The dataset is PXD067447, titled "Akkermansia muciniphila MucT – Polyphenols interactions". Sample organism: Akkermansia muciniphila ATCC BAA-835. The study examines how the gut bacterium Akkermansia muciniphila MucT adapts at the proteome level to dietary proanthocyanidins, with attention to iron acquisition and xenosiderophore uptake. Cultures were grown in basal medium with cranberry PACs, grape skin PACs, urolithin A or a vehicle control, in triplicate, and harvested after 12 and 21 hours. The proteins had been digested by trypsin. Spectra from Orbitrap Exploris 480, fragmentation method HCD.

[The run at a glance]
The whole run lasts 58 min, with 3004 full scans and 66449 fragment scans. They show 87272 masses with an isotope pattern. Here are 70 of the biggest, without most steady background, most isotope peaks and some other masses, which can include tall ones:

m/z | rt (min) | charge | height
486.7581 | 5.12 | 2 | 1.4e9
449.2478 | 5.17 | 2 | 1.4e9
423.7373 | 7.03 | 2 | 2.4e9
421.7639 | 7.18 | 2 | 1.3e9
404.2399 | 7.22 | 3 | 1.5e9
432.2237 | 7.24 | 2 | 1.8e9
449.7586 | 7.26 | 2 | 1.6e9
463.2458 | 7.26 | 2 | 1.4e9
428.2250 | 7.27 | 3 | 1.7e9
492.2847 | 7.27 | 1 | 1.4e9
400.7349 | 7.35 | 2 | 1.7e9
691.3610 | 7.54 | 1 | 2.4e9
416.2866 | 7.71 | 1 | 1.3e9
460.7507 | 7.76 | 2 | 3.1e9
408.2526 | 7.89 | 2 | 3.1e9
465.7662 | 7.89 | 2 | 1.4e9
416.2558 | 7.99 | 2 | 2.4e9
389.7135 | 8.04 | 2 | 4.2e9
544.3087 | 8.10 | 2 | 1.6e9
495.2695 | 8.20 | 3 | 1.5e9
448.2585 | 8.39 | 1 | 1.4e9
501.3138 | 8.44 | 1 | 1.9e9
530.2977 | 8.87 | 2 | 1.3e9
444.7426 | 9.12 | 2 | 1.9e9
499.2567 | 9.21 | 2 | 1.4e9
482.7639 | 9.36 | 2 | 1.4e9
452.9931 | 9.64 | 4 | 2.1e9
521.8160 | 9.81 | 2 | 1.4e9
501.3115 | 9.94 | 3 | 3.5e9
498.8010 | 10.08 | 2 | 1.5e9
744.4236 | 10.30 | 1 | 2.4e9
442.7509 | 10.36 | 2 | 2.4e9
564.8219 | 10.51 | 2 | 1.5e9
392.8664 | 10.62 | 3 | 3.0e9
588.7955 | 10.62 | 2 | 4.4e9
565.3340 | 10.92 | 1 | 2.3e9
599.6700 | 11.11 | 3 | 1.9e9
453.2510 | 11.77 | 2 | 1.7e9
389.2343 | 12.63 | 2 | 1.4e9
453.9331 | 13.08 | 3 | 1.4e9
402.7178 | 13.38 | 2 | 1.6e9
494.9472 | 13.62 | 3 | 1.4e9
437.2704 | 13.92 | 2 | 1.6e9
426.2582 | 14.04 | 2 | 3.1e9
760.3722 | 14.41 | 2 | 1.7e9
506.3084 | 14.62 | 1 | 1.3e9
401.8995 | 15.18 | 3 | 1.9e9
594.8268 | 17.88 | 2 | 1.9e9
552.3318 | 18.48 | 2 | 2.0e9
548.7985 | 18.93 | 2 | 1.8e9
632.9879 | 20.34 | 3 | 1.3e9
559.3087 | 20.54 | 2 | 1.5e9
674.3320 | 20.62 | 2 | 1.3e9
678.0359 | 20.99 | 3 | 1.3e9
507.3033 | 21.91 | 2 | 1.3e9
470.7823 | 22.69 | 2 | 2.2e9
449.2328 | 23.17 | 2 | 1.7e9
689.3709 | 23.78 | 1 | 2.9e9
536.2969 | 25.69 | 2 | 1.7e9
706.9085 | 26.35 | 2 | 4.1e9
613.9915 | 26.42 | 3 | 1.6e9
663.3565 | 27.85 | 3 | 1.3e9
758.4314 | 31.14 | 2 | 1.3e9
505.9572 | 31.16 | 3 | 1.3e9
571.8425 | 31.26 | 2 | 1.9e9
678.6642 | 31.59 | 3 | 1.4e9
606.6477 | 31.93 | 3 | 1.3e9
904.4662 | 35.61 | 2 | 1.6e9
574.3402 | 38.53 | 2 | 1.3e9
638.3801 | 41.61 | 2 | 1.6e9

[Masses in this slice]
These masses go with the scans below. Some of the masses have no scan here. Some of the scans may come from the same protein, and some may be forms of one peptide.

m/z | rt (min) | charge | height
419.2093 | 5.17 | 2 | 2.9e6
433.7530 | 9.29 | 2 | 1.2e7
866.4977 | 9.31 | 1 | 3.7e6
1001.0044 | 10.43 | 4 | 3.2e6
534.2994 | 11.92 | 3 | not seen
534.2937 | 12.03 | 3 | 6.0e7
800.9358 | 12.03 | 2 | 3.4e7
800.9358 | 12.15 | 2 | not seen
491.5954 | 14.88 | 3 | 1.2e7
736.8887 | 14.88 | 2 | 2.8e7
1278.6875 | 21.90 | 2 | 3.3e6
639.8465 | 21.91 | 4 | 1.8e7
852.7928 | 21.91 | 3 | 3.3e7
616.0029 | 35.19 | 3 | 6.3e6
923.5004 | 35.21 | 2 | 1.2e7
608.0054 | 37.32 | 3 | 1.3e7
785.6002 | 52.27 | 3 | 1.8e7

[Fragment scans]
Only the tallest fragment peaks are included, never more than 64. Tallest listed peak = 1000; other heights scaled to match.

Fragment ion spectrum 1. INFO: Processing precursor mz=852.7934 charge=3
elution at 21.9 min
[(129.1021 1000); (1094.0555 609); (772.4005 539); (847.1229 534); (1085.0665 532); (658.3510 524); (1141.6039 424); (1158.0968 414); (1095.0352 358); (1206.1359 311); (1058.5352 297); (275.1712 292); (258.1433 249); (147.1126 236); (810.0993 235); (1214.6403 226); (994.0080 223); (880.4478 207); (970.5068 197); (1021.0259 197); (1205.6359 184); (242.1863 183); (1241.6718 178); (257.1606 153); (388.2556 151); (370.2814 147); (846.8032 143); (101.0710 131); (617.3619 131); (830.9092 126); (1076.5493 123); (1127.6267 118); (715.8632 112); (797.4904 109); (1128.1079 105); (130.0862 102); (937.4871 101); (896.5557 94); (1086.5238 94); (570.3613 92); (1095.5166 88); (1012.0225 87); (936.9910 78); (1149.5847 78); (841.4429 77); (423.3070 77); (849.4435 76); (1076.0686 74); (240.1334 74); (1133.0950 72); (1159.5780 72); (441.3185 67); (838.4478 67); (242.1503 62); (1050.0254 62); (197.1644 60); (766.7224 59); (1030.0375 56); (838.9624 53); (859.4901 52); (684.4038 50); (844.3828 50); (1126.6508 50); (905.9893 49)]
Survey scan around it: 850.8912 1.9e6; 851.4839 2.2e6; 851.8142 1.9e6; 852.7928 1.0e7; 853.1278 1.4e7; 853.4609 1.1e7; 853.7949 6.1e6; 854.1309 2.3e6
Peptide: KLKAENIVTEDGQRDLETQIQK
Posterior probability: 99%
Assignments:
* 147.1126 = y1
* 275.1712 = y2
* 388.2556 = y3
* 617.3619 = y5
* 859.4901 = y7
* 658.3510 = y11(2+)
* 715.8632 = y12(2+)
* 830.9092 = y14(2+)
* 880.4478 = y15(2+)
* 936.9910 = y16(2+)
* 994.0080 = y17(2+)
* 1058.5352 = y18(2+)
* 1094.0555 = y19(2+)
* 1158.0968 = y20(2+)
* 772.4005 = y20(3+)
* 1214.6403 = y21(2+)
* 810.0993 = y21(3+)
* 242.1863 = b2
* 370.2814 = b3
* 441.3185 = b4
* 570.3613 = b5
* 684.4038 = b6
* 797.4904 = b7
* 896.5557 = b8
* 1126.6508 = b10
* 1241.6718 = b11
* 849.4435 = b15(2+)
* 905.9893 = b16(2+)
* 970.5068 = b17(2+)
* 1021.0259 = b18(2+)
* 1085.0665 = b19(2+)
* 1141.6039 = b20(2+)
* 1205.6359 = b21(2+)
* 129.1021 = y1-18
* 130.0862 = y1-17
* 257.1606 = y2-18
* 258.1433 = y2-17
* 1050.0254 = y18-17(2+)
* 1149.5847 = y20-17(2+)
* 1206.1359 = y21-17(2+)
* 423.3070 = b4-18
* 1012.0225 = b18-18(2+)
* 1076.5493 = b19-17(2+)
* 1133.0950 = b20-17(2+)
* 847.1229 = p-17(3+)
* 242.1503 = int QI
* 101.0710 = immonium Q
* 937.4871 = y16(2+) 13C

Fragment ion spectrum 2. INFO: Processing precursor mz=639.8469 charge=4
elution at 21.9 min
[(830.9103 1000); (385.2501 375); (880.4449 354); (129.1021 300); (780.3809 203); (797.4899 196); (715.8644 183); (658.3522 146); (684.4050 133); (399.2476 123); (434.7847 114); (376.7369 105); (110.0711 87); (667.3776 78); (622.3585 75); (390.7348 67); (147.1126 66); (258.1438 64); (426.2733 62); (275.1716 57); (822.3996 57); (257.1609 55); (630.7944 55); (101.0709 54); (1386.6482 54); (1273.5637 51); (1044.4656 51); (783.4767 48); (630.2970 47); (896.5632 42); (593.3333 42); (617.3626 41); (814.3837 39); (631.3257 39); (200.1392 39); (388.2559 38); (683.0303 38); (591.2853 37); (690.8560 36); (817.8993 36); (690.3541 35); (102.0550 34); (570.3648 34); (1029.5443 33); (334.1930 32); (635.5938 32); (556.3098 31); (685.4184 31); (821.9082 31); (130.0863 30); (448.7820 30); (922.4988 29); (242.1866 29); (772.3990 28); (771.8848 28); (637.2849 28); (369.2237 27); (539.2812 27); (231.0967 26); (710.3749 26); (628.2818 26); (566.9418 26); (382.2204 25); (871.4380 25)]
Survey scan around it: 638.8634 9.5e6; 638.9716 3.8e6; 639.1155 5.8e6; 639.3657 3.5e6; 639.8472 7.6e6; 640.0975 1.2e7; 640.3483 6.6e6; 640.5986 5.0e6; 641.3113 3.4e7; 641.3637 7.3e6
Same neutral mass as scan 1, in a different charge state and at about the same time. Recurring here: scan 1's y2, y3, y5, y11(2+), y12(2+), y14(2+), y15(2+) and y20(3+).
Peptide: KLKAENIVTEDGQRDLETQIQK
Posterior probability: 99%
Assignments:
* 147.1126 = y1
* 275.1716 = y2
* 388.2559 = y3
* 617.3626 = y5
* 658.3522 = y11(2+)
* 715.8644 = y12(2+)
* 780.3809 = y13(2+)
* 830.9103 = y14(2+)
* 880.4449 = y15(2+)
* 772.3990 = y20(3+)
* 242.1866 = b2
* 570.3648 = b5
* 684.4050 = b6
* 797.4899 = b7
* 399.2476 = b7(2+)
* 896.5632 = b8
* 448.7820 = b8(2+)
* 129.1021 = y1-18
* 130.0863 = y1-17
* 257.1609 = y2-18
* 258.1438 = y2-17
* 821.9082 = y14-18(2+)
* 822.3996 = y14-17(2+)
* 871.4380 = y15-18(2+)
* 667.3776 = b6-17
* 334.1930 = b6-17(2+)
* 390.7348 = b7-17(2+)
* 635.5938 = p-17(4+)
* 200.1392 = int KA
* 231.0967 = int TE
* 101.0709 = immonium Q
* 102.0550 = immonium E

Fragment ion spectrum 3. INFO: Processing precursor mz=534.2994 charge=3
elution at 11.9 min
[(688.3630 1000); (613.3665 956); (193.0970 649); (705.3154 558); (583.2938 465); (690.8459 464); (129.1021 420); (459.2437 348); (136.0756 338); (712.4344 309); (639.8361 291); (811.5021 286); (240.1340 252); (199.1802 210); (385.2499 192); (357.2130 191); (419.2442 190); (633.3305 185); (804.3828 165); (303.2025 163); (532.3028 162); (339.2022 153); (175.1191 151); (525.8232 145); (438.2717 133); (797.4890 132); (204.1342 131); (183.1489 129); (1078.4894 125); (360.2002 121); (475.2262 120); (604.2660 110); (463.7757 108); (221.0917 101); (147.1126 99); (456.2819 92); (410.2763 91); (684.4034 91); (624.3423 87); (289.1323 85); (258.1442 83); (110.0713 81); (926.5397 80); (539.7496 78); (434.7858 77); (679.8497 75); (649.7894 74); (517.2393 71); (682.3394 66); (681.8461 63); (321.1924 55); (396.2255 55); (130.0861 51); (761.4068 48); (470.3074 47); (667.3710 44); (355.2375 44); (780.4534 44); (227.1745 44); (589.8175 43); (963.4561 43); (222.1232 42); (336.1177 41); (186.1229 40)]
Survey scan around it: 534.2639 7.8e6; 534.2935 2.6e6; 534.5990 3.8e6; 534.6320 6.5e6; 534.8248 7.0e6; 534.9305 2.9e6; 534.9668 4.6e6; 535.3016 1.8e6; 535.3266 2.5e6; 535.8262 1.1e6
Compared with scan 1, the neutral mass is about 955.48 Da lighter. Shared peaks include scan 1's b6 and b7. Moved by the same mass, divided by the ion's charge: that scan's y16(2+) to 459.2437 (y8(2+) here).
Peptide: KLKAENIVTEDGQR
Posterior probability: 90%
Assignments:
* 175.1191 = y1
* 360.2002 = y3
* 475.2262 = y4
* 604.2660 = y5
* 705.3154 = y6
* 804.3828 = y7
* 459.2437 = y8(2+)
* 684.4034 = b6
* 797.4890 = b7
* 667.3710 = b6-17
* 780.4534 = b7-17
Further peaks fit a co-eluting peptide: EKVVPGLQAK (2+, m/z 534.82): y1 147.1126, b2 258.1442, b3 357.2130, b4 456.2819, y6 613.3665, y7 712.4344, y8 811.5021

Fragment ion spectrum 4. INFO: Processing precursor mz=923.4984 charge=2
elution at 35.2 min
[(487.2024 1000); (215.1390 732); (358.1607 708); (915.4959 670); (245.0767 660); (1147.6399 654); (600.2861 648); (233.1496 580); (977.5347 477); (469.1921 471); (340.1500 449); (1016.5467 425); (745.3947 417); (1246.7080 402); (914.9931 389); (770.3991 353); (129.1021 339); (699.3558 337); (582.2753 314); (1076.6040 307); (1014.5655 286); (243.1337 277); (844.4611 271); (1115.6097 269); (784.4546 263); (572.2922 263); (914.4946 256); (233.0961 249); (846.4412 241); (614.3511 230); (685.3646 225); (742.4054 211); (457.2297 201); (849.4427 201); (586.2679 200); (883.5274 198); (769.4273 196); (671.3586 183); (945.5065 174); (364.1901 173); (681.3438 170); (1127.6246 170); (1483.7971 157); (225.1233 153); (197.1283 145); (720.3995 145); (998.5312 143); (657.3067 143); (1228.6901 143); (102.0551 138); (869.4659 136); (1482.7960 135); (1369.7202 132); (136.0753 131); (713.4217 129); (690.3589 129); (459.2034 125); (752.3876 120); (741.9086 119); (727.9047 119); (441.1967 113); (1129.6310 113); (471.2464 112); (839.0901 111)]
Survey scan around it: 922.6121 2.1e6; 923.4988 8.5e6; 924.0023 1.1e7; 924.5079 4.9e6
Peptide: EIDELVAVKEKDIMTI
Posterior probability: 99%
Assignments:
* 233.1496 = y2
* 364.1901 = y3
* 720.3995 = y6
* 849.4427 = y7
* 977.5347 = y8
* 1076.6040 = y9
* 1147.6399 = y10
* 1246.7080 = y11
* 243.1337 = b2
* 358.1607 = b3
* 487.2024 = b4
* 600.2861 = b5
* 699.3558 = b6
* 770.3991 = b7
* 869.4659 = b8
* 1369.7202 = b12
* 685.3646 = b12(2+)
* 1482.7960 = b13
* 741.9086 = b13(2+)
* 1129.6310 = y10-18
* 1228.6901 = y11-18
* 225.1233 = b2-18
* 340.1500 = b3-18
* 469.1921 = b4-18
* 582.2753 = b5-18
* 681.3438 = b6-18
* 752.3876 = b7-18
* 102.0551 = a1
* 215.1390 = a2
* 572.2922 = a5
* 671.3586 = a6
* 914.4946 = p-18(2+)
* 914.9931 = p-17(2+)
* 233.0961 = int MT
* 245.0767 = int DE
* 457.2297 = int DELV
* 471.2464 = int IDEL
* 742.4054 = b13(2+) 13C
* 915.4959 = p-17(2+) 13C
* 1483.7971 = b13 13C

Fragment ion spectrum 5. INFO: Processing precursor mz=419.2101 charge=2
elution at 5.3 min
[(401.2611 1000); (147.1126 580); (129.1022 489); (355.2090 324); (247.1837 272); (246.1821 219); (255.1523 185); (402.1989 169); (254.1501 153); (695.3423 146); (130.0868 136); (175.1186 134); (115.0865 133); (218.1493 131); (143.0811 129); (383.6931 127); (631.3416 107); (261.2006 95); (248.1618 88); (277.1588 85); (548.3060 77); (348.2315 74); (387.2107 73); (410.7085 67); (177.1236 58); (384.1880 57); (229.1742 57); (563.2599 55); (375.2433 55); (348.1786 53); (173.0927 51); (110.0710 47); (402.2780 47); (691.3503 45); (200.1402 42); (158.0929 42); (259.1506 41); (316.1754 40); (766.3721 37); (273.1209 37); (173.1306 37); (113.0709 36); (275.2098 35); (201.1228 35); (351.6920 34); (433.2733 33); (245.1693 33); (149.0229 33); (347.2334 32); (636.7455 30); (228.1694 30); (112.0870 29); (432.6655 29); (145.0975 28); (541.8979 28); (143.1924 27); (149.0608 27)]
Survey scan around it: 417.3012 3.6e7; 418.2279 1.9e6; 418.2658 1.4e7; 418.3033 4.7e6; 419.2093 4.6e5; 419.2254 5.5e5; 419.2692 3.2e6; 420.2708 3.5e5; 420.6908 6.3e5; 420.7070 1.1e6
Peptide: AAM[Oxidation]DSAKK
Posterior probability: 90%
Assignments:
* 147.1126 = y1
* 275.2098 = y2
* 433.2733 = y4
* 548.3060 = y5
* 695.3423 = y6
* 348.1786 = y6(2+)
* 766.3721 = y7
* 383.6931 = y7(2+)
* 143.0811 = b2
* 129.1022 = y1-18
* 130.0868 = y1-17
* 631.3416 = y6-64
* 316.1754 = y6-64(2+)
* 351.6920 = y7-64(2+)
* 115.0865 = a2
* 387.2107 = p-64(2+)
* 402.1989 = int DSAK

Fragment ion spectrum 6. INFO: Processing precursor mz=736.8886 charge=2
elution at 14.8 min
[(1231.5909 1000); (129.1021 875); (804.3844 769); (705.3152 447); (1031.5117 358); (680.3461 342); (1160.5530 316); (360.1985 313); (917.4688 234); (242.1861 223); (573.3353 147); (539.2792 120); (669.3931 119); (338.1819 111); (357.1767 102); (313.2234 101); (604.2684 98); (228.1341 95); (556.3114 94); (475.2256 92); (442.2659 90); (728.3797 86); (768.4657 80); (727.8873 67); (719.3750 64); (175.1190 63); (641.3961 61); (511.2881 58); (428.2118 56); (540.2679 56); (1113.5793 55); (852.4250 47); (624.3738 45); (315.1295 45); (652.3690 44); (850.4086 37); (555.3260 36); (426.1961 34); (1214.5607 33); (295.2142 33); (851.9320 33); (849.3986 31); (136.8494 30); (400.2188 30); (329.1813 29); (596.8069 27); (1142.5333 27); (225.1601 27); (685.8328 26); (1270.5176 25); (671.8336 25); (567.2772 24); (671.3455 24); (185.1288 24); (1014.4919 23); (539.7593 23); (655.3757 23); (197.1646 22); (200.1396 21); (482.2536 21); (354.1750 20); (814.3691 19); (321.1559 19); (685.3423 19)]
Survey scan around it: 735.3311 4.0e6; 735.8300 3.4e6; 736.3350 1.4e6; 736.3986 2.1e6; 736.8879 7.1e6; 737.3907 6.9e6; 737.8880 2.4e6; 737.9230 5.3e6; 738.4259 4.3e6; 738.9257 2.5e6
Compared with scan 3, the neutral mass is about 128.11 Da lighter. Shared peaks include scan 3's y1, y3, y4, y5, y6 and y7.
Peptide: LKAENIVTEDGQR
Posterior probability: 99%
Assignments:
* 175.1190 = y1
* 360.1985 = y3
* 475.2256 = y4
* 604.2684 = y5
* 705.3152 = y6
* 804.3844 = y7
* 917.4688 = y8
* 1031.5117 = y9
* 1160.5530 = y10
* 1231.5909 = y11
* 680.3461 = y12(2+)
* 242.1861 = b2
* 313.2234 = b3
* 442.2659 = b4
* 556.3114 = b5
* 669.3931 = b6
* 768.4657 = b7
* 1113.5793 = b10
* 1014.4919 = y9-17
* 1142.5333 = y10-18
* 1214.5607 = y11-17
* 671.3455 = y12-18(2+)
* 671.8336 = y12-17(2+)
* 225.1601 = b2-17
* 295.2142 = b3-18
* 539.2792 = b5-17
* 652.3690 = b6-17
* 641.3961 = a6
* 727.8873 = p-18(2+)
* 728.3797 = p-17(2+)
* 200.1396 = int KA
* 228.1341 = int NI
* 315.1295 = int AEN
* 329.1813 = int KAE
* 357.1767 = int ENI
* 428.2118 = int AENI

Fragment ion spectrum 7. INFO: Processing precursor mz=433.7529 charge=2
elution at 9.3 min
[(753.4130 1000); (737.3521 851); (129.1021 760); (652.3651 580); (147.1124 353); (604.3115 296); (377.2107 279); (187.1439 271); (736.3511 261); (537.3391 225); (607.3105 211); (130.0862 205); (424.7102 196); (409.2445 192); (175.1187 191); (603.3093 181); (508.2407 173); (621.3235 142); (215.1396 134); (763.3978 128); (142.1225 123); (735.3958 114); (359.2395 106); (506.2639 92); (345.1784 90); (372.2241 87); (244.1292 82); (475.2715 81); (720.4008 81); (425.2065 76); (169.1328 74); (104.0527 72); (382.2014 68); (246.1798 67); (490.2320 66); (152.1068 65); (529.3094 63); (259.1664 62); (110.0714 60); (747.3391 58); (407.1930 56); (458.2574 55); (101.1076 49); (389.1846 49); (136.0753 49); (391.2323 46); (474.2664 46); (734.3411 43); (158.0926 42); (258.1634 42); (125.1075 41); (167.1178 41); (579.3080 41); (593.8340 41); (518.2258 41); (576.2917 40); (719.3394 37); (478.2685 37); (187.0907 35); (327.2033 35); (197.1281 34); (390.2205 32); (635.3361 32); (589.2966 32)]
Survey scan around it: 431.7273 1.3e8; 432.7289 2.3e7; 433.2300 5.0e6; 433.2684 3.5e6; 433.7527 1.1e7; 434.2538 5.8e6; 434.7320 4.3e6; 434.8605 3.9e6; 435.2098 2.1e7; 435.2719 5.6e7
Peptide: LTDKYVK
Posterior probability: 99%
Assignments:
* 147.1124 = y1
* 246.1798 = y2
* 409.2445 = y3
* 537.3391 = y4
* 652.3651 = y5
* 753.4130 = y6
* 377.2107 = y6(2+)
* 215.1396 = b2
* 458.2574 = b4
* 621.3235 = b5
* 129.1021 = y1-18
* 130.0862 = y1-17
* 391.2323 = y3-18
* 635.3361 = y5-17
* 735.3958 = y6-18
* 197.1281 = b2-18
* 603.3093 = b5-18
* 187.1439 = a2
* 244.1292 = int DK
* 345.1784 = int TDK
* 407.1930 = int DKY
* 506.2639 = int DKYV
* 508.2407 = int TDKY
* 101.1076 = immonium K
* 136.0753 = immonium Y

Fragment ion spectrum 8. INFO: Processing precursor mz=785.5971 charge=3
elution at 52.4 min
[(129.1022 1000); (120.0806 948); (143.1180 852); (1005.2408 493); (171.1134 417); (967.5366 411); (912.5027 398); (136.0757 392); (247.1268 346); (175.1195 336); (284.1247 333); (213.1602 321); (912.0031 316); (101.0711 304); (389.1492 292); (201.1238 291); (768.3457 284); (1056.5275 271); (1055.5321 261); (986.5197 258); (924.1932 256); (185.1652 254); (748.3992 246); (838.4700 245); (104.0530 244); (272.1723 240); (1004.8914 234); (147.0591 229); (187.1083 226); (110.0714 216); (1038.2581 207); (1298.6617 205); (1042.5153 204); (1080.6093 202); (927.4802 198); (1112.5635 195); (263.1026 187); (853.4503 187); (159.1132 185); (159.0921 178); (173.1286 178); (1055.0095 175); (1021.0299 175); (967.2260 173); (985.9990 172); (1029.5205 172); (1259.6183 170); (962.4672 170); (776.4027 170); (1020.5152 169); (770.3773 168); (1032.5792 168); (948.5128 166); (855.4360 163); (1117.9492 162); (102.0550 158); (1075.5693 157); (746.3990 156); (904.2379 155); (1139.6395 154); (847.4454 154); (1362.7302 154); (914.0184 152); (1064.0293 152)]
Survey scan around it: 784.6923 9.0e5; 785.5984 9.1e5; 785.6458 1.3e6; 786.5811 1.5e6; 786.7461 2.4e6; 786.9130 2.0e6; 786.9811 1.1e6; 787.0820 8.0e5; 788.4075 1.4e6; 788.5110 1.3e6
Peptide: not identified

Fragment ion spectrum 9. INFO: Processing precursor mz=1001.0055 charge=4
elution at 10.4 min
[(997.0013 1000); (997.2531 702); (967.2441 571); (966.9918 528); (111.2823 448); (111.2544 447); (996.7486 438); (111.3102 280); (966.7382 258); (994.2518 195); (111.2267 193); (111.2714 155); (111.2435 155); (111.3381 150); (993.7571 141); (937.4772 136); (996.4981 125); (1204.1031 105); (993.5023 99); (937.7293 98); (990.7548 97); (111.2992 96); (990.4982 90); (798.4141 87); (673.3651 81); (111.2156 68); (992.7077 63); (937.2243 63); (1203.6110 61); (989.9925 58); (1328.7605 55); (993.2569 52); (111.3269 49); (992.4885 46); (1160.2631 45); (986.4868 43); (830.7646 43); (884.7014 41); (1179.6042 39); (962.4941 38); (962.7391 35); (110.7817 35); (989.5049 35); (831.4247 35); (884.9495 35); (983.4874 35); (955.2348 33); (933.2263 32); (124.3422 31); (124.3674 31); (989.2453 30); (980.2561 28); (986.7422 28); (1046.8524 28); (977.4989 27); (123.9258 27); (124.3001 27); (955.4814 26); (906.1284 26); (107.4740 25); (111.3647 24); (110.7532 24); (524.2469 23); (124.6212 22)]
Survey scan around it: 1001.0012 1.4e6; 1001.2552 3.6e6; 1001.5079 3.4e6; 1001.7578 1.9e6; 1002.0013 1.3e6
Peptide: not identified

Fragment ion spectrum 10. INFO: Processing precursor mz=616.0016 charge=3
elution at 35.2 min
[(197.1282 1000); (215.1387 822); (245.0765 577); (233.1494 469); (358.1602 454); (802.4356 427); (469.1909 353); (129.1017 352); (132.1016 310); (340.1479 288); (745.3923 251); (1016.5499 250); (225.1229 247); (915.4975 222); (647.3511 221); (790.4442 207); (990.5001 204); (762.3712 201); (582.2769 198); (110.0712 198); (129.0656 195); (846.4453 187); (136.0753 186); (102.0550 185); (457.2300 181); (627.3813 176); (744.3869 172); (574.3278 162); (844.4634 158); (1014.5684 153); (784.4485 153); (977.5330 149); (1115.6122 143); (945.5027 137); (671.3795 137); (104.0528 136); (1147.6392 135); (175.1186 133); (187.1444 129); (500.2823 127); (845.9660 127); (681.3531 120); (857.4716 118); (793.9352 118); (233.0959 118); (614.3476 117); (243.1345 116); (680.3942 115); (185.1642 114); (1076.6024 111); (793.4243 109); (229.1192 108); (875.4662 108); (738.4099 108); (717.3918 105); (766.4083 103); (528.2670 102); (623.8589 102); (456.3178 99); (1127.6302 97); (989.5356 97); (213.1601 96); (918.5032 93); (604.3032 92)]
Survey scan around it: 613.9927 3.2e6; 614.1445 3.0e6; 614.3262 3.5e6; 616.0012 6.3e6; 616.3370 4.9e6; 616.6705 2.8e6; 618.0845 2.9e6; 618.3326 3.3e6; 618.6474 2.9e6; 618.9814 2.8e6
The same neutral mass as scan 4, at another charge and at about the same time. Shared peaks include scan 4's b2, b3, y2, y8, y9 and y10.
Peptide: EIDELVAVKEKDIMTI
Posterior probability: 99%
Assignments:
* 132.1016 = y1
* 233.1494 = y2
* 977.5330 = y8
* 1076.6024 = y9
* 1147.6392 = y10
* 574.3278 = y10(2+)
* 623.8589 = y11(2+)
* 680.3942 = y12(2+)
* 802.4356 = y14(2+)
* 243.1345 = b2
* 358.1602 = b3
* 793.4243 = y14-18(2+)
* 225.1229 = b2-18
* 340.1479 = b3-18
* 469.1909 = b4-18
* 582.2769 = b5-18
* 681.3531 = b6-18
* 102.0550 = a1
* 215.1387 = a2
* 457.2300 = int DELV
* 104.0528 = immonium M

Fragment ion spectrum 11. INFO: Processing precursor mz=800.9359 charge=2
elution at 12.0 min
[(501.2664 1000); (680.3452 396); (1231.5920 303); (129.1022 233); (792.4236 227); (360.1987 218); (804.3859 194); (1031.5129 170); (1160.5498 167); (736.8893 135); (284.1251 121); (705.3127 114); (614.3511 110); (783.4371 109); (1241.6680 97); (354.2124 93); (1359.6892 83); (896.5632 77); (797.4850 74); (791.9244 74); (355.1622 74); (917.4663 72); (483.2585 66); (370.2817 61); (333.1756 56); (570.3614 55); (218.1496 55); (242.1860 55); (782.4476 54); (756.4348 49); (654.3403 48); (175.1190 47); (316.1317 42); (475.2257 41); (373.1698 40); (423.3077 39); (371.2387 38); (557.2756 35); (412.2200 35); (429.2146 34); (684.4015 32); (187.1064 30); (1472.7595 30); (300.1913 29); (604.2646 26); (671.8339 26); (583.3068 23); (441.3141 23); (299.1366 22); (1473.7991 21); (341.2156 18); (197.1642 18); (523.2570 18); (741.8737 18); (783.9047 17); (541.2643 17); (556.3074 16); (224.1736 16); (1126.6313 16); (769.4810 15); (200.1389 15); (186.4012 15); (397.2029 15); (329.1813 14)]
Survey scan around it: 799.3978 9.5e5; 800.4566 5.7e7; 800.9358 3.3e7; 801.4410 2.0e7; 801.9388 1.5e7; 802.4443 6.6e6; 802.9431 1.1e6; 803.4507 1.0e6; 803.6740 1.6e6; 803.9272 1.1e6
The same neutral mass as scan 3, in a different charge state and at about the same time. Recurring here: that scan's b6, b7, y1, y3, y4, y5, y6 and y7.
Peptide: KLKAENIVTEDGQR
Posterior probability: 99%
Assignments:
* 175.1190 = y1
* 360.1987 = y3
* 475.2257 = y4
* 604.2646 = y5
* 705.3127 = y6
* 804.3859 = y7
* 917.4663 = y8
* 1031.5129 = y9
* 1160.5498 = y10
* 1231.5920 = y11
* 1359.6892 = y12
* 680.3452 = y12(2+)
* 1472.7595 = y13
* 736.8893 = y13(2+)
* 242.1860 = b2
* 370.2817 = b3
* 441.3141 = b4
* 570.3614 = b5
* 684.4015 = b6
* 797.4850 = b7
* 896.5632 = b8
* 1126.6313 = b10
* 1241.6680 = b11
* 671.8339 = y12-17(2+)
* 224.1736 = b2-18
* 423.3077 = b4-18
* 791.9244 = p-18(2+)
* 792.4236 = p-17(2+)
* 200.1389 = int KA
* 329.1813 = int KAE

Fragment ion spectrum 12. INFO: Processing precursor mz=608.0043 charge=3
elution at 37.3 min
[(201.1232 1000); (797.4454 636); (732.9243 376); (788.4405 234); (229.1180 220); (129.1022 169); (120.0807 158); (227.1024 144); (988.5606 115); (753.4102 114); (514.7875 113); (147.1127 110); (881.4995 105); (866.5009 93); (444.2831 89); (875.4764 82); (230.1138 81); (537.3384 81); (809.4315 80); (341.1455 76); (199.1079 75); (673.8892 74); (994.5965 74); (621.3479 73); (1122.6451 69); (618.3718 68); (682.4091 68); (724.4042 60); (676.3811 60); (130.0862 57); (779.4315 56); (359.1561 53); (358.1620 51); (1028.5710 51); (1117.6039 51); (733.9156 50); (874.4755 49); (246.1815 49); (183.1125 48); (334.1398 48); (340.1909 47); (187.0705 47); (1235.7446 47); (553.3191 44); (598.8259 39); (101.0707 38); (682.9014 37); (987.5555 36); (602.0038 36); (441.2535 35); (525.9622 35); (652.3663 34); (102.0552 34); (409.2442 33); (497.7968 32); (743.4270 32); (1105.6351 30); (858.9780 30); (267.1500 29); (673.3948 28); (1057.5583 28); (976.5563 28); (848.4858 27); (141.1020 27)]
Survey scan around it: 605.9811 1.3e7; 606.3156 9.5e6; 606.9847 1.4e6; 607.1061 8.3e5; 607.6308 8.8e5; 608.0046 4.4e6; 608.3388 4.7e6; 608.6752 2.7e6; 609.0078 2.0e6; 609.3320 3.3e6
Compared with scan 7, this peptide measures about 955.50 Da heavier. The peaks in common include scan 7's y1, y2, y3, y4, y5 and y6.
Peptide: DLETQIQKLTDKYVK
Posterior probability: 99%
Assignments:
* 147.1127 = y1
* 246.1815 = y2
* 409.2442 = y3
* 537.3384 = y4
* 652.3663 = y5
* 753.4102 = y6
* 866.5009 = y7
* 994.5965 = y8
* 497.7968 = y8(2+)
* 1122.6451 = y9
* 1235.7446 = y10
* 618.3718 = y10(2+)
* 732.9243 = y12(2+)
* 797.4454 = y13(2+)
* 229.1180 = b2
* 358.1620 = b3
* 129.1022 = y1-18
* 130.0862 = y1-17
* 848.4858 = y7-18
* 1105.6351 = y9-17
* 553.3191 = y9-17(2+)
* 673.3948 = y11-18(2+)
* 673.8892 = y11-17(2+)
* 724.4042 = y12-17(2+)
* 788.4405 = y13-18(2+)
* 201.1232 = a2
* 602.0038 = p-18(3+)
* 230.1138 = int TQ
* 341.1455 = int ETQ-18
* 359.1561 = int ETQ
* 101.0707 = immonium Q
* 102.0552 = immonium E

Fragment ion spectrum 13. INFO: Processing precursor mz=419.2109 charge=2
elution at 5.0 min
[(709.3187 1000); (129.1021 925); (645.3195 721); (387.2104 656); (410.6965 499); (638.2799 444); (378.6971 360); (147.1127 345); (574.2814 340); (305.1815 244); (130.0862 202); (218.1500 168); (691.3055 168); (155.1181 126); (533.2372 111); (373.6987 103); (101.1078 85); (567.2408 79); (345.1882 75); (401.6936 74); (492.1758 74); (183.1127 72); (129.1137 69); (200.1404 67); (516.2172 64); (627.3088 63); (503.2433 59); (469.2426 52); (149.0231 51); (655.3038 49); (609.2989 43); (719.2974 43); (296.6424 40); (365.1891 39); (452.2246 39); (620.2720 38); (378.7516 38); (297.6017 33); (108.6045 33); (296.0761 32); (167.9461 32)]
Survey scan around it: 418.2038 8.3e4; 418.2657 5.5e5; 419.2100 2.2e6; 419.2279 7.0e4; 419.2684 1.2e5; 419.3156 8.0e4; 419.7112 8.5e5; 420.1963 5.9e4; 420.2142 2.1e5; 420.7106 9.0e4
Peptide: KAAM[Oxidation]DSAK
Posterior probability: 99%
Assignments:
* 147.1127 = y1
* 218.1500 = y2
* 305.1815 = y3
* 567.2408 = y5
* 638.2799 = y6
* 709.3187 = y7
* 200.1404 = b2
* 533.2372 = b5
* 620.2720 = b6
* 691.3055 = b7
* 129.1021 = y1-18
* 130.0862 = y1-17
* 503.2433 = y5-64
* 574.2814 = y6-64
* 645.3195 = y7-64
* 183.1127 = b2-17
* 469.2426 = b5-64
* 516.2172 = b5-17
* 627.3088 = b7-64
* 101.1078 = a1
* 387.2104 = p-64(2+)
* 410.6965 = p-17(2+)

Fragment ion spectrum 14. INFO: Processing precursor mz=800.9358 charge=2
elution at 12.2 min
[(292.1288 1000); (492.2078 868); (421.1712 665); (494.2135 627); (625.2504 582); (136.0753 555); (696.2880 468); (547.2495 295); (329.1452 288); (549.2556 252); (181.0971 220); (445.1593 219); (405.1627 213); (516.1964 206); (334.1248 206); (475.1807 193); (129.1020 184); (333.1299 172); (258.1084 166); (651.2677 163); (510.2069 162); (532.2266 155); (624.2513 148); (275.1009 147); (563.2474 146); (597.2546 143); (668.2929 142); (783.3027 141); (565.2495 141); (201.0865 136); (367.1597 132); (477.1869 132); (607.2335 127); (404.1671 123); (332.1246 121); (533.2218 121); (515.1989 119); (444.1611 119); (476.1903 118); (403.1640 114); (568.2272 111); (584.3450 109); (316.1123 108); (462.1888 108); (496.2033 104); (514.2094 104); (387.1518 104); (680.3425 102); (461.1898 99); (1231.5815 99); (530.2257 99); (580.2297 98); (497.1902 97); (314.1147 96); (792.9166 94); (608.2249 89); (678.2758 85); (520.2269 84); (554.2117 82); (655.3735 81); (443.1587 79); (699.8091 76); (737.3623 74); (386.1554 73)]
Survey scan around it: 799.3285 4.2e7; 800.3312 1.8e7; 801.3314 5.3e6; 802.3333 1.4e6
Peptide: KLKAENIVTEDGQR
Posterior probability: 60%
Assignments:
* 1231.5815 = y11
* 680.3425 = y12(2+)

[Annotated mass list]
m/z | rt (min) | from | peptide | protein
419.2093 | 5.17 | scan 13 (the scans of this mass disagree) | KAAM[Oxidation]DSAK | frr
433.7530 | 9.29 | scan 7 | LTDKYVK | frr
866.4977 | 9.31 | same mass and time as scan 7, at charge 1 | LTDKYVK | frr
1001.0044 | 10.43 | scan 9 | not assigned | -
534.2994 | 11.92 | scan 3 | KLKAENIVTEDGQR | frr
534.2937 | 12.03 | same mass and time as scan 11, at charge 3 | KLKAENIVTEDGQR | frr
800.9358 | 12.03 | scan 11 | KLKAENIVTEDGQR | frr
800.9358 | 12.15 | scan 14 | KLKAENIVTEDGQR (uncertain) | frr, if the peptide is right
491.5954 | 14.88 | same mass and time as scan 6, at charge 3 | LKAENIVTEDGQR | frr
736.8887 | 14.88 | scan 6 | LKAENIVTEDGQR | frr
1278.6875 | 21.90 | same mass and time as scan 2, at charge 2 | KLKAENIVTEDGQRDLETQIQK | frr
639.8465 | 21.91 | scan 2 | KLKAENIVTEDGQRDLETQIQK | frr
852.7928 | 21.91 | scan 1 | KLKAENIVTEDGQRDLETQIQK | frr
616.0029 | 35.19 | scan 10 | EIDELVAVKEKDIMTI | frr
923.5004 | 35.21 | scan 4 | EIDELVAVKEKDIMTI | frr
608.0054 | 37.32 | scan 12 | DLETQIQKLTDKYVK | frr
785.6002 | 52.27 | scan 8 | not assigned | -

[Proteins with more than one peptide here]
- Scans 1, 2, 3, 4, 5, 6, 7, 10, 11, 12 and 13: 8 peptides of Ribosome-recycling factor (frr, B2UKL9). These scans cover residues 136-188 of its 188 residues. Scan 14 may belong here too.